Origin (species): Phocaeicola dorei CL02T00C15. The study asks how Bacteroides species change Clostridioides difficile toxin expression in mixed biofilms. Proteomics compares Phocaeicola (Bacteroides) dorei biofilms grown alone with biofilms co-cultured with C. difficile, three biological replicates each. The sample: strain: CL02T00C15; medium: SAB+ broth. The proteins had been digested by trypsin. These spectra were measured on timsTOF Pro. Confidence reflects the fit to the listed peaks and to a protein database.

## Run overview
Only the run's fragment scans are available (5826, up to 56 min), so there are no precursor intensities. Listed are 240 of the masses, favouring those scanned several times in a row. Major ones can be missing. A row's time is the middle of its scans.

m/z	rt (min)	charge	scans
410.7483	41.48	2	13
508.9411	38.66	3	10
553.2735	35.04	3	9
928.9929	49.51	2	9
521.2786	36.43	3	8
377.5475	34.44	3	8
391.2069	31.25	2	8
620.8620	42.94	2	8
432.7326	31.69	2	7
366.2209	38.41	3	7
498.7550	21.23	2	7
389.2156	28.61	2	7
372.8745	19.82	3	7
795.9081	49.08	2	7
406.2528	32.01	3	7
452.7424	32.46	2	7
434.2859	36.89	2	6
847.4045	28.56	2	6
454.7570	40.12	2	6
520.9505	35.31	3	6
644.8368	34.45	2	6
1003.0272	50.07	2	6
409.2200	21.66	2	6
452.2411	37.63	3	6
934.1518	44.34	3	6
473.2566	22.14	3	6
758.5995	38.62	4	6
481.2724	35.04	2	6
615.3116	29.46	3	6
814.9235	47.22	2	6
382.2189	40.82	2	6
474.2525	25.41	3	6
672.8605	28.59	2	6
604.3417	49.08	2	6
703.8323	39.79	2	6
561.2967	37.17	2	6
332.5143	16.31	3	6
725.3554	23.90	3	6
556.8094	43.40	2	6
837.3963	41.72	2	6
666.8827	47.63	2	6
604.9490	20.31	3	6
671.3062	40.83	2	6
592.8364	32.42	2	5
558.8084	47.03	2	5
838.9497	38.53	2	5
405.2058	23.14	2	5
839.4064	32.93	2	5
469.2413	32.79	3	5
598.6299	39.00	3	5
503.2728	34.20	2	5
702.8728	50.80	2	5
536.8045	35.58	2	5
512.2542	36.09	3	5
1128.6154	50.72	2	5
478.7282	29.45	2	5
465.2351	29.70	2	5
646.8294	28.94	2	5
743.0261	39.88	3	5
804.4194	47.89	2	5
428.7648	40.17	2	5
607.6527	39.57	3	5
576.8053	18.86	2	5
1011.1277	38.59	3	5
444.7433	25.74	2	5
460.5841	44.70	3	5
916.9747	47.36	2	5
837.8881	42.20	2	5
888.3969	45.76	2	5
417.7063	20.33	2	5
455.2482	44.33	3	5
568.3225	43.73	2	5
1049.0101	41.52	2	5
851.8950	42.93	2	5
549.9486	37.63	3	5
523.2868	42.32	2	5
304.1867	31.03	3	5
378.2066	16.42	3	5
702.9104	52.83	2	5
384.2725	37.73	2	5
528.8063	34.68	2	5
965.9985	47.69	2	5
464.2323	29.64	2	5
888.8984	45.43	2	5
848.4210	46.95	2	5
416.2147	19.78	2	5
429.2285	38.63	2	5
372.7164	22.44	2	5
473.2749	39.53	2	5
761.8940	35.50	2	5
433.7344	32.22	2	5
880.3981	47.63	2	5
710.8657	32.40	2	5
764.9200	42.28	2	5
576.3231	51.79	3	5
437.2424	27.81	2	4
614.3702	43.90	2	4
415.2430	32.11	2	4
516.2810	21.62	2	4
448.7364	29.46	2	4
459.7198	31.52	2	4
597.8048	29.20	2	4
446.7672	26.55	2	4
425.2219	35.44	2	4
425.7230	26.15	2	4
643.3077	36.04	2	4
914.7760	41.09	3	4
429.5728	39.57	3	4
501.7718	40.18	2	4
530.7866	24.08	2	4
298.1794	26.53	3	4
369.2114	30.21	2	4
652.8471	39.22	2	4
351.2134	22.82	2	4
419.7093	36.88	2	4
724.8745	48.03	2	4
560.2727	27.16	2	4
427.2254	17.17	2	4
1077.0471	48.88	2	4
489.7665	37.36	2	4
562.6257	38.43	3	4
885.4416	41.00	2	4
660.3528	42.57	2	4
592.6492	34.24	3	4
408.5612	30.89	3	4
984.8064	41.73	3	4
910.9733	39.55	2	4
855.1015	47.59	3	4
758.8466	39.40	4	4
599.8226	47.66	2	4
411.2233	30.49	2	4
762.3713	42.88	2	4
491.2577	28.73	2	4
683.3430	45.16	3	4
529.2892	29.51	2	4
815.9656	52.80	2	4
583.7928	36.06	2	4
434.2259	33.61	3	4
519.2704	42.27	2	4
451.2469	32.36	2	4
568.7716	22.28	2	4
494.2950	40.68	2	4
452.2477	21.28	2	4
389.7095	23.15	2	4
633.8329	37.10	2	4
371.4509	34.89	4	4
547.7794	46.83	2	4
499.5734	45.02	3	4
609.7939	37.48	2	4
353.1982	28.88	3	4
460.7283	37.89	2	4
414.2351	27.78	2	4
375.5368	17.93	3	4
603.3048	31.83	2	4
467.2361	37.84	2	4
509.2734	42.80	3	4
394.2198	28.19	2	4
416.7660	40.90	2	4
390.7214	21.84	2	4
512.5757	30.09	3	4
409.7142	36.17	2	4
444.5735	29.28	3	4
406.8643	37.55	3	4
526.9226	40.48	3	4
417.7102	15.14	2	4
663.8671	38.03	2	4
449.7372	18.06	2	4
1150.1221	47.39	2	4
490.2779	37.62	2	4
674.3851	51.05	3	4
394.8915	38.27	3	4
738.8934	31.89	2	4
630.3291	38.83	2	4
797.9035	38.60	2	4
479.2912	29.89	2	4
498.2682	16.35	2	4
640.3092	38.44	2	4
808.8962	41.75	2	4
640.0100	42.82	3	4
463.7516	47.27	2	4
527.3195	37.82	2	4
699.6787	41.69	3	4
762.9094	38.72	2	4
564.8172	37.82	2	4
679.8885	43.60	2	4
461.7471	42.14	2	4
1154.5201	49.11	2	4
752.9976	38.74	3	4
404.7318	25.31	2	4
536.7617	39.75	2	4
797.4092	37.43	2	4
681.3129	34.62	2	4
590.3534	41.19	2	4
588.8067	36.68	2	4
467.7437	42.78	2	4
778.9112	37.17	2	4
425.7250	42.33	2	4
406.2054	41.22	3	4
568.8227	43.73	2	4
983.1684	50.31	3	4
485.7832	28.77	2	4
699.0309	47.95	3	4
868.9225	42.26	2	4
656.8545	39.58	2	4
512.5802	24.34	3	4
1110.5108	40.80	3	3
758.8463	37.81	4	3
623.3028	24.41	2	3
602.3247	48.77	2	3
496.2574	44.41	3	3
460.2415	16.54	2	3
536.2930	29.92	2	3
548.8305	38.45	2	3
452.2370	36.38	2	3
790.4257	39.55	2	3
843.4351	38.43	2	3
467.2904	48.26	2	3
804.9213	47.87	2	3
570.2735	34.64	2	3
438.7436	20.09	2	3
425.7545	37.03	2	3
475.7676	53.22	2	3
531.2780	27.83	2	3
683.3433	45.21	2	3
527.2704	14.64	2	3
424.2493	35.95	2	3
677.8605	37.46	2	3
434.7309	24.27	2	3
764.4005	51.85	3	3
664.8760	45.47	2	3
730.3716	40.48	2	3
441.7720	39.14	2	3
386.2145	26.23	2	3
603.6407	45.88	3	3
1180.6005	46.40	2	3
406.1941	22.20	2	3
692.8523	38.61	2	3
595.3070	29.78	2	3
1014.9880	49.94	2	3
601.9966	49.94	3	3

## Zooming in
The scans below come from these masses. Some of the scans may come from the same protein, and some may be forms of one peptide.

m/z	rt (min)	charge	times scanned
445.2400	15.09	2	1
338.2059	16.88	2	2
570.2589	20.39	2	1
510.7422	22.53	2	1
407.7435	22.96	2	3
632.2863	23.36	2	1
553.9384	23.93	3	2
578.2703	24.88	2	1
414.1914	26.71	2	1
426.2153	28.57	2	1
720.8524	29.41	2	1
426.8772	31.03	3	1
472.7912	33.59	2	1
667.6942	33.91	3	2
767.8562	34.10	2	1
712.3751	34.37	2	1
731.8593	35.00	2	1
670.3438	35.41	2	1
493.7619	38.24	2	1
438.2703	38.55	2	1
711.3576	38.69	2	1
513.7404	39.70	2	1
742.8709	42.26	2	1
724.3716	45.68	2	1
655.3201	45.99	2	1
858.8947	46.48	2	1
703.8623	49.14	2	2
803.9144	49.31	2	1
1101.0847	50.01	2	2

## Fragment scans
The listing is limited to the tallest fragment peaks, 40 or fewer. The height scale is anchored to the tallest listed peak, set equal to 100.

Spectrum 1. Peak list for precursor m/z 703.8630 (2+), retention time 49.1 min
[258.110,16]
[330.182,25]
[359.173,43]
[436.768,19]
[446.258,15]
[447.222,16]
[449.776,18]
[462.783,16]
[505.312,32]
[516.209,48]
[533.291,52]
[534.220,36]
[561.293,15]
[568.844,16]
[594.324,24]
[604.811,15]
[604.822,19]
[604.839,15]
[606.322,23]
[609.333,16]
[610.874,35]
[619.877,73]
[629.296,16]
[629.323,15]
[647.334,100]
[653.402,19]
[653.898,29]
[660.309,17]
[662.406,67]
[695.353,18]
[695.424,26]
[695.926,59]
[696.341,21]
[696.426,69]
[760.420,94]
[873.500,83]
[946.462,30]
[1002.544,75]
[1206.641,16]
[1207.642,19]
Identified fragments: 446.258 (y4); 533.291 (y5); 647.334 (y6); 760.420 (y7); 873.500 (y8); 1002.544 (y9); 1206.641 (y11); 258.110 (b3); 534.220 (b5); 629.323 (y6-H2O); 516.209 (b5-H2O); 629.296 (b6-H2O); 695.353 (parent-NH3²⁺); 447.222 (internal GFEL); 1207.642 (y11+i)
Candidates, best first:
#1 EAGFELLNSLGEK, 99%
Source protein: DUF4980 domain-containing protein (DWW04_18740, A0A412YWY6)

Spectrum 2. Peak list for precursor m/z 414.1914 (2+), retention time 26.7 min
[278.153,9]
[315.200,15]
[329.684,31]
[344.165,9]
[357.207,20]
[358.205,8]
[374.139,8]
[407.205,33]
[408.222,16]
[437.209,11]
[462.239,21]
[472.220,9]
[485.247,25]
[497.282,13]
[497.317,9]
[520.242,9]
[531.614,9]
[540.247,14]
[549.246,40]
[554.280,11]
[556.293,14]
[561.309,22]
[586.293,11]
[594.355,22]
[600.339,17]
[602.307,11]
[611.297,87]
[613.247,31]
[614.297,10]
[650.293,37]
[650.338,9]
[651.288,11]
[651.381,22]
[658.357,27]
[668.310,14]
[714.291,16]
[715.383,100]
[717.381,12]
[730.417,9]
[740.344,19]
Identified fragments: 407.205 (y3); 554.280 (y4); 611.297 (y5); 740.344 (y6)
Candidates, best first:
#1 SEGFMTR, 85%
Source protein: Small ribosomal subunit protein uS9 (rpsI, A0A076J0M6)

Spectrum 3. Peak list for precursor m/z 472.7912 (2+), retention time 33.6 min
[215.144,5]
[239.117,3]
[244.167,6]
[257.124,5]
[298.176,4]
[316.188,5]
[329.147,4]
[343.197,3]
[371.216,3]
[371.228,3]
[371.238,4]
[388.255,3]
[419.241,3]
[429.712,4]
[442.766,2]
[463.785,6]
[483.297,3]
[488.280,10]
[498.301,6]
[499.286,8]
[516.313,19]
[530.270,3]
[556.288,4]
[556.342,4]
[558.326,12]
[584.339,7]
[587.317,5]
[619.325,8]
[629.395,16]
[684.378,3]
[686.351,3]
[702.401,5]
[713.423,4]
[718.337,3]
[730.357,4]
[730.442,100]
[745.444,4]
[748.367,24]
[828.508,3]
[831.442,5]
Identified fragments: 388.255 (y3); 516.313 (y4); 629.395 (y5); 730.442 (y6); 316.188 (b3); 371.228 (y3-NH3); 498.301 (y4-H2O); 499.286 (y4-NH3); 713.423 (y6-NH3); 298.176 (b3-H2O); 463.785 (parent-H2O²⁺); 257.124 (internal QQ); 343.197 (internal TIQ)
Candidates, best first:
#1 TITIQQIK, 99%
Source protein: Glutaminase (glsA, A0A6L3IPT6)

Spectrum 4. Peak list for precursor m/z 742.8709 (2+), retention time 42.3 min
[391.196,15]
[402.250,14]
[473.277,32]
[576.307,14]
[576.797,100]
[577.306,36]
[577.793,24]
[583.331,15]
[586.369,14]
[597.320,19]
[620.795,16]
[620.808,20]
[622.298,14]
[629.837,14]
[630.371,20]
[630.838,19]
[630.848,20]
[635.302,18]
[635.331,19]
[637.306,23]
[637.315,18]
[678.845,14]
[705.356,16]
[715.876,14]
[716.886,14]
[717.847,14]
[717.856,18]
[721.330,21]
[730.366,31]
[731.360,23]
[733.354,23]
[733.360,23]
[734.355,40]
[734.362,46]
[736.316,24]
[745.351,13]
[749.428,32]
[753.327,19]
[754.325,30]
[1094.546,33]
Identified fragments: 402.250 (y4); 473.277 (y5); 586.369 (y6); 749.428 (y7); 1094.546 (y10); 597.320 (y11²⁺); 678.845 (y12²⁺); 391.196 (b4); 736.316 (b7); 705.356 (y13-H2O²⁺); 734.362 (parent-NH3²⁺)
Candidates, best first:
#1 GAYVDTEYIAGGLR, 99%
Source protein: DUF4988 domain-containing protein (RVH45_16420, A0AAE4LWN0)

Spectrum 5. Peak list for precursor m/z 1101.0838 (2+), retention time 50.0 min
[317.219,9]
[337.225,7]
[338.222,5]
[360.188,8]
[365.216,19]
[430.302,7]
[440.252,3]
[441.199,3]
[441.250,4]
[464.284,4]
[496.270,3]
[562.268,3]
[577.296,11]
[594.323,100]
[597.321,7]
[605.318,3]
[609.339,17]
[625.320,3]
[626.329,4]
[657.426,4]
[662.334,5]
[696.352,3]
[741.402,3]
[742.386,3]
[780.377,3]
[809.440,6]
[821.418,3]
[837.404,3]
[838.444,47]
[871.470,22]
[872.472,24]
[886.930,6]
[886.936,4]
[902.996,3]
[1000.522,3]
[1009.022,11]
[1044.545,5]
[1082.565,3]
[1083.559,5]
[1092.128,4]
Identified fragments: 317.219 (y3); 430.302 (y4); 657.426 (y6); 902.996 (y16²⁺); 1009.022 (y18²⁺); 1044.545 (y19²⁺); 496.270 (b5); 625.320 (b6); 696.352 (b7); 809.440 (b8); 1000.522 (y18-NH3²⁺); 597.321 (a6)
Candidates, best first:
#1 IAPDVEALAEEYKDQVIIGK, 90%
Source protein: Thioredoxin (trxA, A0A076IT73)

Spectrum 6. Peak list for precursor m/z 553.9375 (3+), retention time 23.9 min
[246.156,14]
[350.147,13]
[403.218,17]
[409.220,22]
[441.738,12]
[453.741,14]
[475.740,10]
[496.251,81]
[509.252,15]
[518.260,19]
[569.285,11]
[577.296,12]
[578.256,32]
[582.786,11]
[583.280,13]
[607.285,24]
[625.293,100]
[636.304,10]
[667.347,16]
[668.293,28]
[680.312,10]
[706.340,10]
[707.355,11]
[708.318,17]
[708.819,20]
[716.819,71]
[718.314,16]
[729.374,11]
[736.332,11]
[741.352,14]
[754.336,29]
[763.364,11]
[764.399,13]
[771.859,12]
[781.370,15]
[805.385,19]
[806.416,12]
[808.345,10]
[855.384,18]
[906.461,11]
Identified fragments: 246.156 (y2); 409.220 (y3); 496.251 (y4); 625.293 (y5); 754.336 (y6); 855.384 (y7); 668.293 (y11²⁺); 716.819 (y12²⁺); 403.218 (b7²⁺); 906.461 (b8); 453.741 (b8²⁺); 518.260 (b9²⁺); 582.786 (b10²⁺); 607.285 (y5-H2O); 736.332 (y6-H2O); 771.859 (y13-H2O²⁺); 509.252 (b9-H2O²⁺); 350.147 (internal PHD); 578.256 (internal PHDLD)
Candidates, best first:
#1 VKPHDLDTEESYAR, 99%
Source protein: DUF4980 domain-containing protein (DWW04_18740, A0A412YWY6)

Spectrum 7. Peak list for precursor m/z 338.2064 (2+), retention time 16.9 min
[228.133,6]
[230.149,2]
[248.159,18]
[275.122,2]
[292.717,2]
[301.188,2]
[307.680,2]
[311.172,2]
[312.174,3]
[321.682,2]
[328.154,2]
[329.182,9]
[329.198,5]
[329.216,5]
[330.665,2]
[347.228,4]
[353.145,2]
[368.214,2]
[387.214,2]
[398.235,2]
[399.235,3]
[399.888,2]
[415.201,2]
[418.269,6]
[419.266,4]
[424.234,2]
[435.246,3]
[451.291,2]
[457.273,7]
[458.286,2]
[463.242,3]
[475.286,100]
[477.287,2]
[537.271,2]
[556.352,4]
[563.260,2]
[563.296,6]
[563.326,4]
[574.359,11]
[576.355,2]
Identified fragments: 248.159 (y2); 347.228 (y3); 418.269 (y4); 475.286 (y5); 574.359 (y6); 329.182 (b4); 329.216 (y3-H2O); 457.273 (y5-H2O); 556.352 (y6-H2O); 311.172 (b4-H2O); 230.149 (a3); 301.188 (a4); 329.198 (parent-H2O²⁺); 228.133 (internal VGA)
Candidates, best first:
#1 TVGAVTK, 98%
Source protein: Thioredoxin (trxA, A0A076IT73)

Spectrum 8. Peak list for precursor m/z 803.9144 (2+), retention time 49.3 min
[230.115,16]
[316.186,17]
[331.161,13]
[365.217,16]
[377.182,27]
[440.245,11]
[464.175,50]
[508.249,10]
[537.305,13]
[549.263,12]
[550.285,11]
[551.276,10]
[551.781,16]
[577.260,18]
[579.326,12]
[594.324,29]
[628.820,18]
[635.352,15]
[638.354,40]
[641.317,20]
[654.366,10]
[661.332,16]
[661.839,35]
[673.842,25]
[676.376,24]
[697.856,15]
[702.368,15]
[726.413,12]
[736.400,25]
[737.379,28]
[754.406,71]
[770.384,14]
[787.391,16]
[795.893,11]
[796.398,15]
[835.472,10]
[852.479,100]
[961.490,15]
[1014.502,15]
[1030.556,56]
Identified fragments: 1030.556 (y9); 464.175 (b4); 577.260 (b5); 702.368 (y12-H2O²⁺); 549.263 (a5)
Candidates, best first:
#1 NADYIPYLANIDPK, 60%
Source protein: Glutaminase (glsA, A0A6L3IPT6), if the peptide is right

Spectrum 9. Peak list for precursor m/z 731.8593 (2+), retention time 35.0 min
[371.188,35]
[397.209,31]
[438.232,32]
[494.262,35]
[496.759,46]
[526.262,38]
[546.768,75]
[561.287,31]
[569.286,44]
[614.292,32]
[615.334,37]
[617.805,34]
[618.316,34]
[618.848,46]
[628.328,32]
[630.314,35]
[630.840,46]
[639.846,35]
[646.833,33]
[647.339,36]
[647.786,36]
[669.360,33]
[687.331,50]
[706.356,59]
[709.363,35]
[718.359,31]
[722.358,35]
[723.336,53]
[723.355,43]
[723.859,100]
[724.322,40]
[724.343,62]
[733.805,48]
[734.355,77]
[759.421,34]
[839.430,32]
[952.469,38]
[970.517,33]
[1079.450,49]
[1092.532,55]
Identified fragments: -
Candidates, best first: no peptide assigned

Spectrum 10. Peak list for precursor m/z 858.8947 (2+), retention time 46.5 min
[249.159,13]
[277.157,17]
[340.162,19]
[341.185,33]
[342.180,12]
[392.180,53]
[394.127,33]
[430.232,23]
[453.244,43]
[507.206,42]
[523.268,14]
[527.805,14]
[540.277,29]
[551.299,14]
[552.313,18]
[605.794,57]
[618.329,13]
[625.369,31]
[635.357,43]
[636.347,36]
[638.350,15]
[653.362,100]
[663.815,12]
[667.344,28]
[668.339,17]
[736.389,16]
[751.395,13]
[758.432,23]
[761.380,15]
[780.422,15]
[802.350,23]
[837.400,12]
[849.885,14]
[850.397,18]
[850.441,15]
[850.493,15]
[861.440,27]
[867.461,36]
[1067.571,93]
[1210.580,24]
Identified fragments: 552.313 (y4); 667.344 (y5); 780.422 (y6); 867.461 (y7); 1210.580 (y10); 605.794 (y10²⁺); 802.350 (y13²⁺); 277.157 (b2); 392.180 (b3); 507.206 (b4); 850.441 (y7-NH3); 249.159 (a2); 849.885 (parent-H2O²⁺); 394.127 (internal YDD)
Candidates, best first:
#1 IYDDPDMSLDLYTR, 99%
Source protein: Glutaminase (glsA, A0A6L3IPT6)

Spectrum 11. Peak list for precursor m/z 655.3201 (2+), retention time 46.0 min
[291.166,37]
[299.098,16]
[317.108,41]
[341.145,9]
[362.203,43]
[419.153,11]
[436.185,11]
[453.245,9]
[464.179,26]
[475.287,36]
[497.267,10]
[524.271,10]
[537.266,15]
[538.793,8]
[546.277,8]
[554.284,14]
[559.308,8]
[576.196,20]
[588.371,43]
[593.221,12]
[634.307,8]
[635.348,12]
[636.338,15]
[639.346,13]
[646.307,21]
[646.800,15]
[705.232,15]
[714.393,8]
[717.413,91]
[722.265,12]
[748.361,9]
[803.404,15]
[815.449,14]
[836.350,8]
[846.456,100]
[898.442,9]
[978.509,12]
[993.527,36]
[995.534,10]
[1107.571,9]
Identified fragments: 291.166 (y3); 362.203 (y4); 475.287 (y5); 588.371 (y6); 717.413 (y7); 846.456 (y8); 993.527 (y9); 497.267 (y9²⁺); 1107.571 (y10); 554.284 (y10²⁺); 317.108 (b3); 464.179 (b4); 593.221 (b5); 722.265 (b6); 299.098 (b3-H2O); 576.196 (b5-NH3); 705.232 (b6-NH3); 436.185 (a4); 646.307 (parent-H2O²⁺); 646.800 (parent-NH3²⁺)
Candidates, best first:
#1 DSNFEELLASGK, 99%
Source protein: Thioredoxin (trxA, A0A076IT73)

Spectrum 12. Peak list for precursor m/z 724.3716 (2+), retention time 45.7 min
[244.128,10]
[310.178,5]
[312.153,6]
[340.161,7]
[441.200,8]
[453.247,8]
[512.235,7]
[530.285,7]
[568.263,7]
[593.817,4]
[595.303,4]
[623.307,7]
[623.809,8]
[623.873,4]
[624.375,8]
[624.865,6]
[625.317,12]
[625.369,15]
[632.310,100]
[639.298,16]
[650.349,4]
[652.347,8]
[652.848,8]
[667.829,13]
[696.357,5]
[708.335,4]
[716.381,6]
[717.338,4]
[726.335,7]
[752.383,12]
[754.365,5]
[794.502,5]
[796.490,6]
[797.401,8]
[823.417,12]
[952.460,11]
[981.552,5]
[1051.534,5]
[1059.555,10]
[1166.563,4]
Against scan 5, the neutral mass is about 753.42 Da lighter. The peaks in common include scan 5's b6 and b7. Moved by the same mass, divided by the ion's charge: that scan's y18²⁺ to 632.310 (y11²⁺ here), y19²⁺ to 667.829 (y12²⁺ here).
Identified fragments: 310.178 (y2); 568.263 (y4); 639.298 (y5); 752.383 (y6); 823.417 (y7); 952.460 (y8); 1051.534 (y9); 1166.563 (y10); 632.310 (y11²⁺); 667.829 (y12²⁺); 625.317 (b6); 696.357 (b7); 623.307 (y11-H2O²⁺); 312.153 (internal PDV); 441.200 (internal PDVE); 512.235 (internal PDVEA); 623.809 (y11-H2O²⁺+i)
Candidates, best first:
#1 IAPDVEALAEEYK, 99%
Source protein: Thioredoxin (trxA, A0A076IT73)

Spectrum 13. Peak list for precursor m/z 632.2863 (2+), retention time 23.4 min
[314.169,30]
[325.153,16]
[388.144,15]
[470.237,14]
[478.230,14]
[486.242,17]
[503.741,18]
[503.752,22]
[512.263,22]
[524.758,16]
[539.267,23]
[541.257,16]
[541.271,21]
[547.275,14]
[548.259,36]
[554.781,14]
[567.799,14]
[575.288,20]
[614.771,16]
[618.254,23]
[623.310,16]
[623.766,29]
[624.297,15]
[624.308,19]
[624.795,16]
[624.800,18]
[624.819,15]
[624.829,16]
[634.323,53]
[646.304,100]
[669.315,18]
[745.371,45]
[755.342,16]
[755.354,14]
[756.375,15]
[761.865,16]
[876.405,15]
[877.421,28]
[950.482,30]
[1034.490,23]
Identified fragments: 646.304 (y6); 745.371 (y7); 876.405 (y8); 1034.490 (y10); 388.144 (b4); 618.254 (b6); 623.766 (parent-NH3²⁺)
Candidates, best first:
#1 NDGTMVPEGESK, 90%
Source protein: OmpA family protein (DWW04_01775, A0A0K2HQ83)

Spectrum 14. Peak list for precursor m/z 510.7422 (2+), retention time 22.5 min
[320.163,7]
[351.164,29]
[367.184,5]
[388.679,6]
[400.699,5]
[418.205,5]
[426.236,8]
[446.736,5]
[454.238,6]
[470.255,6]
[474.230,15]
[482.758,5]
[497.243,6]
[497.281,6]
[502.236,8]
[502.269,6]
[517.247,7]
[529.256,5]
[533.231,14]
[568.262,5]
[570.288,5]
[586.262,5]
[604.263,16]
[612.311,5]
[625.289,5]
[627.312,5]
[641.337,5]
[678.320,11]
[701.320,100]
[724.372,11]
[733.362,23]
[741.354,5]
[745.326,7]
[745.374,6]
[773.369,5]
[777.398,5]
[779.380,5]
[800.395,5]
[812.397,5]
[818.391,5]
Identified fragments: 418.205 (y3); 533.231 (y4); 604.263 (y5); 701.320 (y6); 351.164 (y6²⁺); 800.395 (y7); 400.699 (y7²⁺); 320.163 (b3); 586.262 (y5-H2O)
Candidates, best first:
#1 GYVPADENR, 99%
Source protein: DNA-directed RNA polymerase subunit alpha (rpoA, A0A076IVP8)

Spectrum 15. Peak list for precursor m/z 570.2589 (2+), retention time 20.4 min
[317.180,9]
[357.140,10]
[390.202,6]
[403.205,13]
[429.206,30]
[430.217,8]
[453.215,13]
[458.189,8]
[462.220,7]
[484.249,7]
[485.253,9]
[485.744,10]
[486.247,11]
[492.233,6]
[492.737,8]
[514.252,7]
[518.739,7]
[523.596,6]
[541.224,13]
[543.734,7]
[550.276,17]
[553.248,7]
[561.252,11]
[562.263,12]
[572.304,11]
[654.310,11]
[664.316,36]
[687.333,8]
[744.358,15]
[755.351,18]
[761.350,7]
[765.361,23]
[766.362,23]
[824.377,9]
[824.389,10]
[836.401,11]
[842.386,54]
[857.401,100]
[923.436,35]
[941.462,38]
Identified fragments: 403.205 (y3); 550.276 (y4); 664.316 (y5); 765.361 (y6); 836.401 (y7); 923.436 (y8); 462.220 (y8²⁺); 453.215 (y8-H2O²⁺); 357.140 (b4-H2O); 458.189 (b5-H2O); 561.252 (parent-H2O²⁺)
Candidates, best first:
#1 SESATNFNNR, 99%
Source protein: Glutaminase (glsA, A0A6L3IPT6)

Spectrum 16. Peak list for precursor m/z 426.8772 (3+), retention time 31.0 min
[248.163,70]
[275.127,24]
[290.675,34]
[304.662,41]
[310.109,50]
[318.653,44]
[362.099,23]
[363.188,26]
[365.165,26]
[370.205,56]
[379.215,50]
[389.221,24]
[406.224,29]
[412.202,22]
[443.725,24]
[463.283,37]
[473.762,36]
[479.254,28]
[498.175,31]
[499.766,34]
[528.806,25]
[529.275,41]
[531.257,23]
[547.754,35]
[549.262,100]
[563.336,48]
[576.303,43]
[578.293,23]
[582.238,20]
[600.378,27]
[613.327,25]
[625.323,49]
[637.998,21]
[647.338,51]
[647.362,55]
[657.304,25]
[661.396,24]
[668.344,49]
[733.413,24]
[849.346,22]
Identified fragments: 248.163 (y2); 363.188 (y3); 549.262 (y4); 275.127 (b2); 531.257 (y4-H2O)
Candidates, best first:
#1 HHDGVALWDTK, 90%
Source protein: alpha-L-fucosidase (GKD17_15435, A0A858XQ76)

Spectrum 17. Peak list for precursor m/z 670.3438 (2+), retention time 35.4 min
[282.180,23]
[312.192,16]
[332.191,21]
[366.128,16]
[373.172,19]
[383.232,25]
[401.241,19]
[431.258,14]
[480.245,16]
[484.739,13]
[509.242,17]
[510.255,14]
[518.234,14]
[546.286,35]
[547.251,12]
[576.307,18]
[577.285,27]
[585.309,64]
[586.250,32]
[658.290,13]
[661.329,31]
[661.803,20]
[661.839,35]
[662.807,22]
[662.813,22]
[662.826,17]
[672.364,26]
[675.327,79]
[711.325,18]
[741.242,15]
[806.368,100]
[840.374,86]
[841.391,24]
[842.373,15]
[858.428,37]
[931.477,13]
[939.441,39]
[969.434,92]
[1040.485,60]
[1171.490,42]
Identified fragments: 510.255 (y4); 711.325 (y6); 840.374 (y7); 939.441 (y8); 1040.485 (y9); 577.285 (y10²⁺); 401.241 (b4); 282.180 (b3-H2O); 383.232 (b4-H2O); 661.329 (parent-H2O²⁺)
Candidates, best first:
#1 VSITVENSSEFK, 99%
Source protein: DNA-directed RNA polymerase subunit alpha (rpoA, A0A076IVP8)
Probable co-eluting peptide: GLDSYMEDVANK/2 at m/z 671.30, with 332.191 (y3); 373.172 (b4); 431.258 (y4); 546.286 (y5); 675.327 (y6); 806.368 (y7); 969.434 (y8); 1171.490 (y10)

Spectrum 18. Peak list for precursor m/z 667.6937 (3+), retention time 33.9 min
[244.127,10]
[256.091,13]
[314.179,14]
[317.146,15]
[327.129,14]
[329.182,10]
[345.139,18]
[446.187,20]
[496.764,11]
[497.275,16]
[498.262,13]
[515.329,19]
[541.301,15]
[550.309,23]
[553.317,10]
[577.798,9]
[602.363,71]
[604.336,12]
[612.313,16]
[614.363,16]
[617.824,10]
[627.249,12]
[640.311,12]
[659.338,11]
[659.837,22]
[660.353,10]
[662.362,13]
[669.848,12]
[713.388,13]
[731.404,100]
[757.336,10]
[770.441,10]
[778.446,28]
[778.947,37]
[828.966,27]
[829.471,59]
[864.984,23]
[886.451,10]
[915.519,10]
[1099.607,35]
Identified fragments: 515.329 (y5); 602.363 (y6); 731.404 (y7); 1099.607 (y11); 550.309 (y11²⁺); 614.363 (y12²⁺); 778.446 (y15²⁺); 828.966 (y16²⁺); 345.139 (b4); 446.187 (b5); 713.388 (y7-H2O); 541.301 (y11-H2O²⁺); 256.091 (b3-H2O); 327.129 (b4-H2O); 757.336 (b8-NH3); 317.146 (a4); 329.182 (internal NTL); 778.947 (y15²⁺+i)
Candidates, best first:
#1 GDTATNTLKPATVESGAIVR, 90%
Source protein: Elongation factor P (efp, A0A076IYB0)

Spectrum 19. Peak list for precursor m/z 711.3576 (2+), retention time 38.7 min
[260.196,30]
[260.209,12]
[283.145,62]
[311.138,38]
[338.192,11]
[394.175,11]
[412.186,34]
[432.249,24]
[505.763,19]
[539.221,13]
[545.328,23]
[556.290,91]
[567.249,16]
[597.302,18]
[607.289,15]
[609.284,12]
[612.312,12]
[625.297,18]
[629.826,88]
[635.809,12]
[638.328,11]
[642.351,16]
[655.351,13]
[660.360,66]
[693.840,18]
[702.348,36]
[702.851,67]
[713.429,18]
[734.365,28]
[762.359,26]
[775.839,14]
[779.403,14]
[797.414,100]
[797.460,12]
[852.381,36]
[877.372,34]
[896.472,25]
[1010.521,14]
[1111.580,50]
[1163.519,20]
Identified fragments: 260.196 (y2); 432.249 (y4); 545.328 (y5); 660.360 (y6); 797.414 (y7); 896.472 (y8); 1010.521 (y9); 505.763 (y9²⁺); 1111.580 (y10); 556.290 (y10²⁺); 629.826 (y11²⁺); 311.138 (b2); 412.186 (b3); 625.297 (b5); 762.359 (b6); 877.372 (b7); 642.351 (y6-H2O); 779.403 (y7-H2O); 394.175 (b3-H2O); 607.289 (b5-H2O); 283.145 (a2); 597.302 (a5); 734.365 (a6); 702.348 (parent-H2O²⁺); 702.851 (parent-NH3²⁺)
Candidates, best first:
#1 YFTNVHDLGDLK, 99%
Source protein: N-succinylornithine carbamoyltransferase (argF', A0A412ZH87)

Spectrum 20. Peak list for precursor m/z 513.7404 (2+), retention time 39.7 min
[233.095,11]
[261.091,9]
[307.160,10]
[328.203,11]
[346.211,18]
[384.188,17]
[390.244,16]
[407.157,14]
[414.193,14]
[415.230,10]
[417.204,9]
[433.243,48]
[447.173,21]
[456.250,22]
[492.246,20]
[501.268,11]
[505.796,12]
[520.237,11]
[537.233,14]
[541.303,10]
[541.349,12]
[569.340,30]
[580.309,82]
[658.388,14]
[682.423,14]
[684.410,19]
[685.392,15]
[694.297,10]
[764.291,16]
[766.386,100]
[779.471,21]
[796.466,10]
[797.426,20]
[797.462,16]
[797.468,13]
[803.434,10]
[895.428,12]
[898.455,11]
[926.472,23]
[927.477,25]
Identified fragments: 346.211 (y3); 433.243 (y4); 580.309 (y5); 766.386 (y6); 895.428 (y7); 261.091 (b2); 447.173 (b3); 415.230 (y4-H2O); 233.095 (a2)
Candidates, best first:
#1 MEWFSQAK, 99%
Source protein: alpha-L-fucosidase (GKD17_15435, A0A858XQ76)

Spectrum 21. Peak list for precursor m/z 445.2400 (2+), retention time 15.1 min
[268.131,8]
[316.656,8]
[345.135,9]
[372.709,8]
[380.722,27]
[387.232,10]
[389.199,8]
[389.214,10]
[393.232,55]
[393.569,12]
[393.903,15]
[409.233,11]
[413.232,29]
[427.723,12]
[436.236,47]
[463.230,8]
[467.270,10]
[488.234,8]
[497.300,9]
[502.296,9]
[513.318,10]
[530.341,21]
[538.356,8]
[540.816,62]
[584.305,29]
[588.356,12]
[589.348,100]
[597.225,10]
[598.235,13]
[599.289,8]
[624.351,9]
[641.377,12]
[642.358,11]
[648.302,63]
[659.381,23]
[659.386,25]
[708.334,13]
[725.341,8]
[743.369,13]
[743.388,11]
Identified fragments: 530.341 (y4); 659.386 (y5); 380.722 (y6²⁺); 743.369 (b6); 513.318 (y4-NH3); 641.377 (y5-H2O); 642.358 (y5-NH3); 436.236 (parent-H2O²⁺)
Candidates, best first:
#1 ETENLRK, 90%
Source protein: DUF4980 domain-containing protein (DWW04_18740, A0A412YWY6)

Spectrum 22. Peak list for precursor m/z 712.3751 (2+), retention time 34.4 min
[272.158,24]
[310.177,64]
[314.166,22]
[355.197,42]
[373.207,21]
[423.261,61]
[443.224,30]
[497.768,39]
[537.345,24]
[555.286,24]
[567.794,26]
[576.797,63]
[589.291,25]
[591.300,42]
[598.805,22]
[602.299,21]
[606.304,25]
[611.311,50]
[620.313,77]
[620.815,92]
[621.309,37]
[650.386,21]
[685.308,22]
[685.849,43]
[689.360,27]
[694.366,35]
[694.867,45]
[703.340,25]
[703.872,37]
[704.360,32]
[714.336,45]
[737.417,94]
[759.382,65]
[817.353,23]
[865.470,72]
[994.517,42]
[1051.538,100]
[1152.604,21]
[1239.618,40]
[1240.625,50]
Identified fragments: 310.177 (y2); 423.261 (y3); 650.386 (y5); 737.417 (y6); 865.470 (y7); 994.517 (y8); 497.768 (y8²⁺); 1051.538 (y9); 576.797 (y10²⁺); 1239.618 (y11); 620.313 (y11²⁺); 272.158 (b3); 373.207 (b4); 567.794 (y10-H2O²⁺); 611.311 (y11-H2O²⁺); 355.197 (b4-H2O); 443.224 (internal QSNL); 620.815 (y11²⁺+i); 1240.625 (y11+i)
Candidates, best first:
#1 AISTGEQSNLLYK, 99%
Source protein: Tricorn protease homolog (RVH45_21725, A0AAE4LXT0)

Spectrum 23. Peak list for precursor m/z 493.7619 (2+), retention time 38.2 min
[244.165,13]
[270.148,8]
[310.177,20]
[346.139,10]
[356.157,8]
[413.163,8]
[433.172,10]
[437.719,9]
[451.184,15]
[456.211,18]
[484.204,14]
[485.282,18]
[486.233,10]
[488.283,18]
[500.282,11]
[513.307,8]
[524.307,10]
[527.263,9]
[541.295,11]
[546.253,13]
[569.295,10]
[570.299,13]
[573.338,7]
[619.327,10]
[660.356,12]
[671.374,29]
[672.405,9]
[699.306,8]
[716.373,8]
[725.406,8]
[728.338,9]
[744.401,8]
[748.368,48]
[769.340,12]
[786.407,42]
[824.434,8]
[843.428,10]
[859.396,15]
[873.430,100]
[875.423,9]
Identified fragments: 310.177 (y2); 524.307 (y4); 671.374 (y5); 786.407 (y6); 873.430 (y7); 546.253 (b5-H2O); 451.184 (internal SDFT)
Candidates, best first:
#1 ISDFTIYK, 99%
Source protein: DUF4980 domain-containing protein (DWW04_18740, A0A412YWY6)

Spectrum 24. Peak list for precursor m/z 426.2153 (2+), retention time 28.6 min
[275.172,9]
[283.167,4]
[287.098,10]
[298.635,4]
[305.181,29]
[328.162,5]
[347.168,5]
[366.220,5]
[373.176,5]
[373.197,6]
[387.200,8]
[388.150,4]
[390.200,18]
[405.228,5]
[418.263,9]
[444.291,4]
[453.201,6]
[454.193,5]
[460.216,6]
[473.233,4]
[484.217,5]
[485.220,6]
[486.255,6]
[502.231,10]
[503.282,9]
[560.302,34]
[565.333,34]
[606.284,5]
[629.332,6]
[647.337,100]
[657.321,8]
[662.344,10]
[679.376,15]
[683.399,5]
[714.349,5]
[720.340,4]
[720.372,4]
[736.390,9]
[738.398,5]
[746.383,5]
Identified fragments: 305.181 (y3); 418.263 (y4); 565.333 (y5); 283.167 (y5²⁺); 679.376 (y6); 736.390 (y7); 287.098 (b3); 662.344 (y6-NH3)
Candidates, best first:
#1 DGNFITGK, 99%
Source protein: DJ-1/PfpI family protein (FSA04_13895, A0A5C6K726)

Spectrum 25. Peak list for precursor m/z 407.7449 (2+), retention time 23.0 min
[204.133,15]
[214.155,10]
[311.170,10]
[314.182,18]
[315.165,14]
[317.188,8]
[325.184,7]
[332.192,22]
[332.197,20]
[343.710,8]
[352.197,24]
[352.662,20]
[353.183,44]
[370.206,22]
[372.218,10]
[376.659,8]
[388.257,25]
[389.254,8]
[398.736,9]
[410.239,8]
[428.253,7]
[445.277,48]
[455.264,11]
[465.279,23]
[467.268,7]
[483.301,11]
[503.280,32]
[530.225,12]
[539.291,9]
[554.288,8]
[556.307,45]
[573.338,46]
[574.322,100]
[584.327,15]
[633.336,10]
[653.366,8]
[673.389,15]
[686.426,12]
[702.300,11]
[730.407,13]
Identified fragments: 204.133 (y2); 332.192 (y3); 445.277 (y4); 573.338 (y5); 686.426 (y6); 343.710 (y6²⁺); 370.206 (b3); 483.301 (b4); 314.182 (y3-H2O); 315.165 (y3-NH3); 428.253 (y4-NH3); 556.307 (y5-NH3); 352.197 (b3-H2O); 353.183 (b3-NH3); 465.279 (b4-H2O); 214.155 (a2); 398.736 (parent-H2O²⁺)
Candidates, best first:
#1 QLQIQGK, 99%
Source protein: Tetratricopeptide repeat protein (CE91St7_37000, A0AA37KK30)

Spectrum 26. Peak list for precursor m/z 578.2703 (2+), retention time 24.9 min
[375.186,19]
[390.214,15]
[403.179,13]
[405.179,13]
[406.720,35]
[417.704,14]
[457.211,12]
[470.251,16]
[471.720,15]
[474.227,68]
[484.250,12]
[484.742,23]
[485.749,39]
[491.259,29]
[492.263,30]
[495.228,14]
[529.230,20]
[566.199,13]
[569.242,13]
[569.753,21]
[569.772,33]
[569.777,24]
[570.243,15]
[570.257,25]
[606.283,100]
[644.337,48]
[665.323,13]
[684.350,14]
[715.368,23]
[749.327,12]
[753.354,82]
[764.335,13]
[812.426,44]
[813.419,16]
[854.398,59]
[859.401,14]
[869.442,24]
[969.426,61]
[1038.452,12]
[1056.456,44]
Identified fragments: 390.214 (y3); 491.259 (y4); 606.283 (y5); 753.354 (y6); 854.398 (y7); 969.426 (y8); 1056.456 (y9); 403.179 (b4); 474.227 (y4-NH3); 1038.452 (y9-H2O); 375.186 (a4); 569.753 (parent-NH3²⁺)
Candidates, best first:
#1 VSDTFDTTNR, 99%
Source protein: DUF4980 domain-containing protein (DWW04_18740, A0A412YWY6)

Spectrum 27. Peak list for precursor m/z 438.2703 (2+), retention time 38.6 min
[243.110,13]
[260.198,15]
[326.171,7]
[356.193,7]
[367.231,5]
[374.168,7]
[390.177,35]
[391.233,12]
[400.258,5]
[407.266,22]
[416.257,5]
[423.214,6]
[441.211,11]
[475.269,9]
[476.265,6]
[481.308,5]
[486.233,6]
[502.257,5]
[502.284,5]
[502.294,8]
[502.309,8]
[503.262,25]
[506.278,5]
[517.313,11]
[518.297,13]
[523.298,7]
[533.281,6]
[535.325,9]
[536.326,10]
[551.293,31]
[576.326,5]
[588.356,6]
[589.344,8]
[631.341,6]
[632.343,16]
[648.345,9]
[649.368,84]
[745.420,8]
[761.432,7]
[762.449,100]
Identified fragments: 260.198 (y2); 407.266 (y3); 535.325 (y4); 649.368 (y5); 762.449 (y6); 517.313 (y4-H2O); 518.297 (y4-NH3); 632.343 (y5-NH3); 745.420 (y6-NH3); 243.110 (internal NQ); 356.193 (internal LNQ); 390.177 (internal NQF); 503.262 (internal LNQF)
Candidates, best first:
#1 ILNQFIK, 99%
Source protein: N-succinylornithine carbamoyltransferase (argF', A0A412ZH87)

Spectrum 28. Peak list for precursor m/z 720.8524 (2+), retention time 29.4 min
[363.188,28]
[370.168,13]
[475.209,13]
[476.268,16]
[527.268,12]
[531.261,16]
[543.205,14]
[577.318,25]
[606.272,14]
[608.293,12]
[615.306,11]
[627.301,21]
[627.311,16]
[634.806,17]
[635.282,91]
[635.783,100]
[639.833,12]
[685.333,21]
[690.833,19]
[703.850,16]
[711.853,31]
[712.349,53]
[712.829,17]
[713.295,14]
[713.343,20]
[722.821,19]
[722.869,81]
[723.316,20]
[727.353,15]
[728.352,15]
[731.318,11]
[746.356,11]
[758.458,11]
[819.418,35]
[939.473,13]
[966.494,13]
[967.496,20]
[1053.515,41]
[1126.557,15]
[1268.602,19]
Identified fragments: 363.188 (y3); 476.268 (y4); 577.318 (y5); 819.418 (y7); 966.494 (y8); 1053.515 (y9); 527.268 (y9²⁺); 1268.602 (y12); 634.806 (y12²⁺); 685.333 (y13²⁺); 475.209 (b6); 370.168 (b5-H2O); 711.853 (parent-H2O²⁺); 712.349 (parent-NH3²⁺)
Candidates, best first:
#1 ATGSASFNQTLSEK, 99%
Source protein: OmpA family protein (DWW04_01775, A0A0K2HQ83)

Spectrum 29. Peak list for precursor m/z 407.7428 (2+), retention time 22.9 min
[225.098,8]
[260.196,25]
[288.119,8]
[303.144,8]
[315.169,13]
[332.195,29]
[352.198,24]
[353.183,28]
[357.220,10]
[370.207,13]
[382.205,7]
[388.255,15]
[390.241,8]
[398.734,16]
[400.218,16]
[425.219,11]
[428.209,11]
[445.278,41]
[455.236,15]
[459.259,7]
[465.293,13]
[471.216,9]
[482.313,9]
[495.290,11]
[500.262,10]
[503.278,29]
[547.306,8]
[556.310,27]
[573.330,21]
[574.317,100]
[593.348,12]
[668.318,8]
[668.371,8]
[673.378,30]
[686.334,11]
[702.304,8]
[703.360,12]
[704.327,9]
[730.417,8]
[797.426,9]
Same precursor as scan 25 and at about the same time. Shared peaks include that scan's b3, y3, y4 and y5.
Identified fragments: 332.195 (y3); 445.278 (y4); 573.330 (y5); 370.207 (b3); 668.371 (b6); 315.169 (y3-NH3); 556.310 (y5-NH3); 352.198 (b3-H2O); 353.183 (b3-NH3); 593.348 (b5-H2O); 398.734 (parent-H2O²⁺)
Candidates, best first:
#1 QLQIQGK, 98%
Source protein: Tetratricopeptide repeat protein (CE91St7_37000, A0AA37KK30)

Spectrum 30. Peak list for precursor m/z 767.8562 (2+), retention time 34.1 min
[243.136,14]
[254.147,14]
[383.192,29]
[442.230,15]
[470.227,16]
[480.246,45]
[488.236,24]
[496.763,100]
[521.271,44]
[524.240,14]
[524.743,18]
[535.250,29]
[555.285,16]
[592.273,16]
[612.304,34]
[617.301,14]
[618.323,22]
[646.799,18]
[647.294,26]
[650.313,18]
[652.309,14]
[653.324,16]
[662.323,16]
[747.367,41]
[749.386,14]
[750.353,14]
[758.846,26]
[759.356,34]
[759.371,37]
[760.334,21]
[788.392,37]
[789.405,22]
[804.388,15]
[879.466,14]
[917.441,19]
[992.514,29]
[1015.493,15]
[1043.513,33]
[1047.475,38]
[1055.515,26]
Identified fragments: 1047.475 (y9); 524.240 (y9²⁺); 646.799 (y12²⁺); 243.136 (b2); 488.236 (b5); 383.192 (b4-H2O); 470.227 (b5-H2O); 758.846 (parent-H2O²⁺); 759.356 (parent-NH3²⁺); 524.743 (y9²⁺+i)
Candidates, best first:
#1 LETGSPADTEMDIR, 60%
Source protein: DUF4980 domain-containing protein (DWW04_18740, A0A412YWY6), if the peptide is right

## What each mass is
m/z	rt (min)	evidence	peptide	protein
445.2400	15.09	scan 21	ETENLRK	DUF4980 domain-containing protein (A0A412YWY6)
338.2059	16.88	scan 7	TVGAVTK	trxA
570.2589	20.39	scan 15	SESATNFNNR	glsA
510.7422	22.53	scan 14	GYVPADENR	rpoA
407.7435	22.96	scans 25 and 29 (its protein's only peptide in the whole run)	QLQIQGK	Tetratricopeptide repeat protein (A0AA37KK30) (rests on one peptide)
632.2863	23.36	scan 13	NDGTMVPEGESK	OmpA family protein (A0A0K2HQ83)
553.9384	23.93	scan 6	VKPHDLDTEESYAR	DUF4980 domain-containing protein (A0A412YWY6)
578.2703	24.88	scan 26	VSDTFDTTNR	DUF4980 domain-containing protein (A0A412YWY6)
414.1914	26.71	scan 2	SEGFMTR	rpsI
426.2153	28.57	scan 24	DGNFITGK	DJ-1/PfpI family protein (A0A5C6K726)
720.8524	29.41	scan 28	ATGSASFNQTLSEK	OmpA family protein (A0A0K2HQ83)
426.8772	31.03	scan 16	HHDGVALWDTK	alpha-L-fucosidase (A0A858XQ76)
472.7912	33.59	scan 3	TITIQQIK	glsA
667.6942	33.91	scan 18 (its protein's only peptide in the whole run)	GDTATNTLKPATVESGAIVR	efp (rests on one peptide)
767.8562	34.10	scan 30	LETGSPADTEMDIR (uncertain)	DUF4980 domain-containing protein (A0A412YWY6), if the peptide is right
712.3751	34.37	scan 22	AISTGEQSNLLYK	Tricorn protease homolog (A0AAE4LXT0)
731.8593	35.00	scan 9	unassigned	-
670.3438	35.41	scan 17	VSITVENSSEFK	rpoA
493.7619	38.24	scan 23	ISDFTIYK	DUF4980 domain-containing protein (A0A412YWY6)
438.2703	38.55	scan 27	ILNQFIK	argF'
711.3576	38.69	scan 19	YFTNVHDLGDLK	argF'
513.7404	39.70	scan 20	MEWFSQAK	alpha-L-fucosidase (A0A858XQ76)
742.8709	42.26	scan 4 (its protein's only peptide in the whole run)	GAYVDTEYIAGGLR	DUF4988 domain-containing protein (A0AAE4LWN0) (rests on one peptide)
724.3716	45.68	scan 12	IAPDVEALAEEYK	trxA
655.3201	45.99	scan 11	DSNFEELLASGK	trxA
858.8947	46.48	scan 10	IYDDPDMSLDLYTR	glsA
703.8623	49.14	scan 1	EAGFELLNSLGEK	DUF4980 domain-containing protein (A0A412YWY6)
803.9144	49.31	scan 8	NADYIPYLANIDPK (uncertain)	glsA, if the peptide is right
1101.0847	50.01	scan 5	IAPDVEALAEEYKDQVIIGK	trxA

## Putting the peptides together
- Scans 1, 6, 21, 23 and 26: 5 peptides of DUF4980 domain-containing protein (DWW04_18740, A0A412YWY6). These scans cover residues 117-126, 447-453, 492-504, 532-545 and 617-624 of its 627 residues. Scan 30 may belong here too.
- Scans 3, 10 and 15: 3 peptides of Glutaminase (glsA, A0A6L3IPT6). These scans cover residues 4-11, 164-173 and 185-198 of its 320 residues. Scan 8 may belong here too.
- Scans 5, 7, 11 and 12: 4 peptides of Thioredoxin (trxA, A0A076IT73). These scans cover residues 7-18, 35-54 and 87-93 of its 104 residues.
- Scans 13 and 28: 2 peptides of OmpA family protein (DWW04_01775, A0A0K2HQ83). These scans cover residues 143-154 and 299-312 of its 357 residues.
- Scans 14 and 17: 2 peptides of DNA-directed RNA polymerase subunit alpha (rpoA, A0A076IVP8). These scans cover residues 100-111 and 151-159 of its 330 residues.
- Scans 16 and 20: 2 peptides of alpha-L-fucosidase (GKD17_15435, A0A858XQ76). These scans cover residues 38-45 and 111-121 of its 449 residues.
- Scans 19 and 27: 2 peptides of N-succinylornithine carbamoyltransferase (argF', A0A412ZH87). These scans cover residues 3-14 and 126-132 of its 321 residues.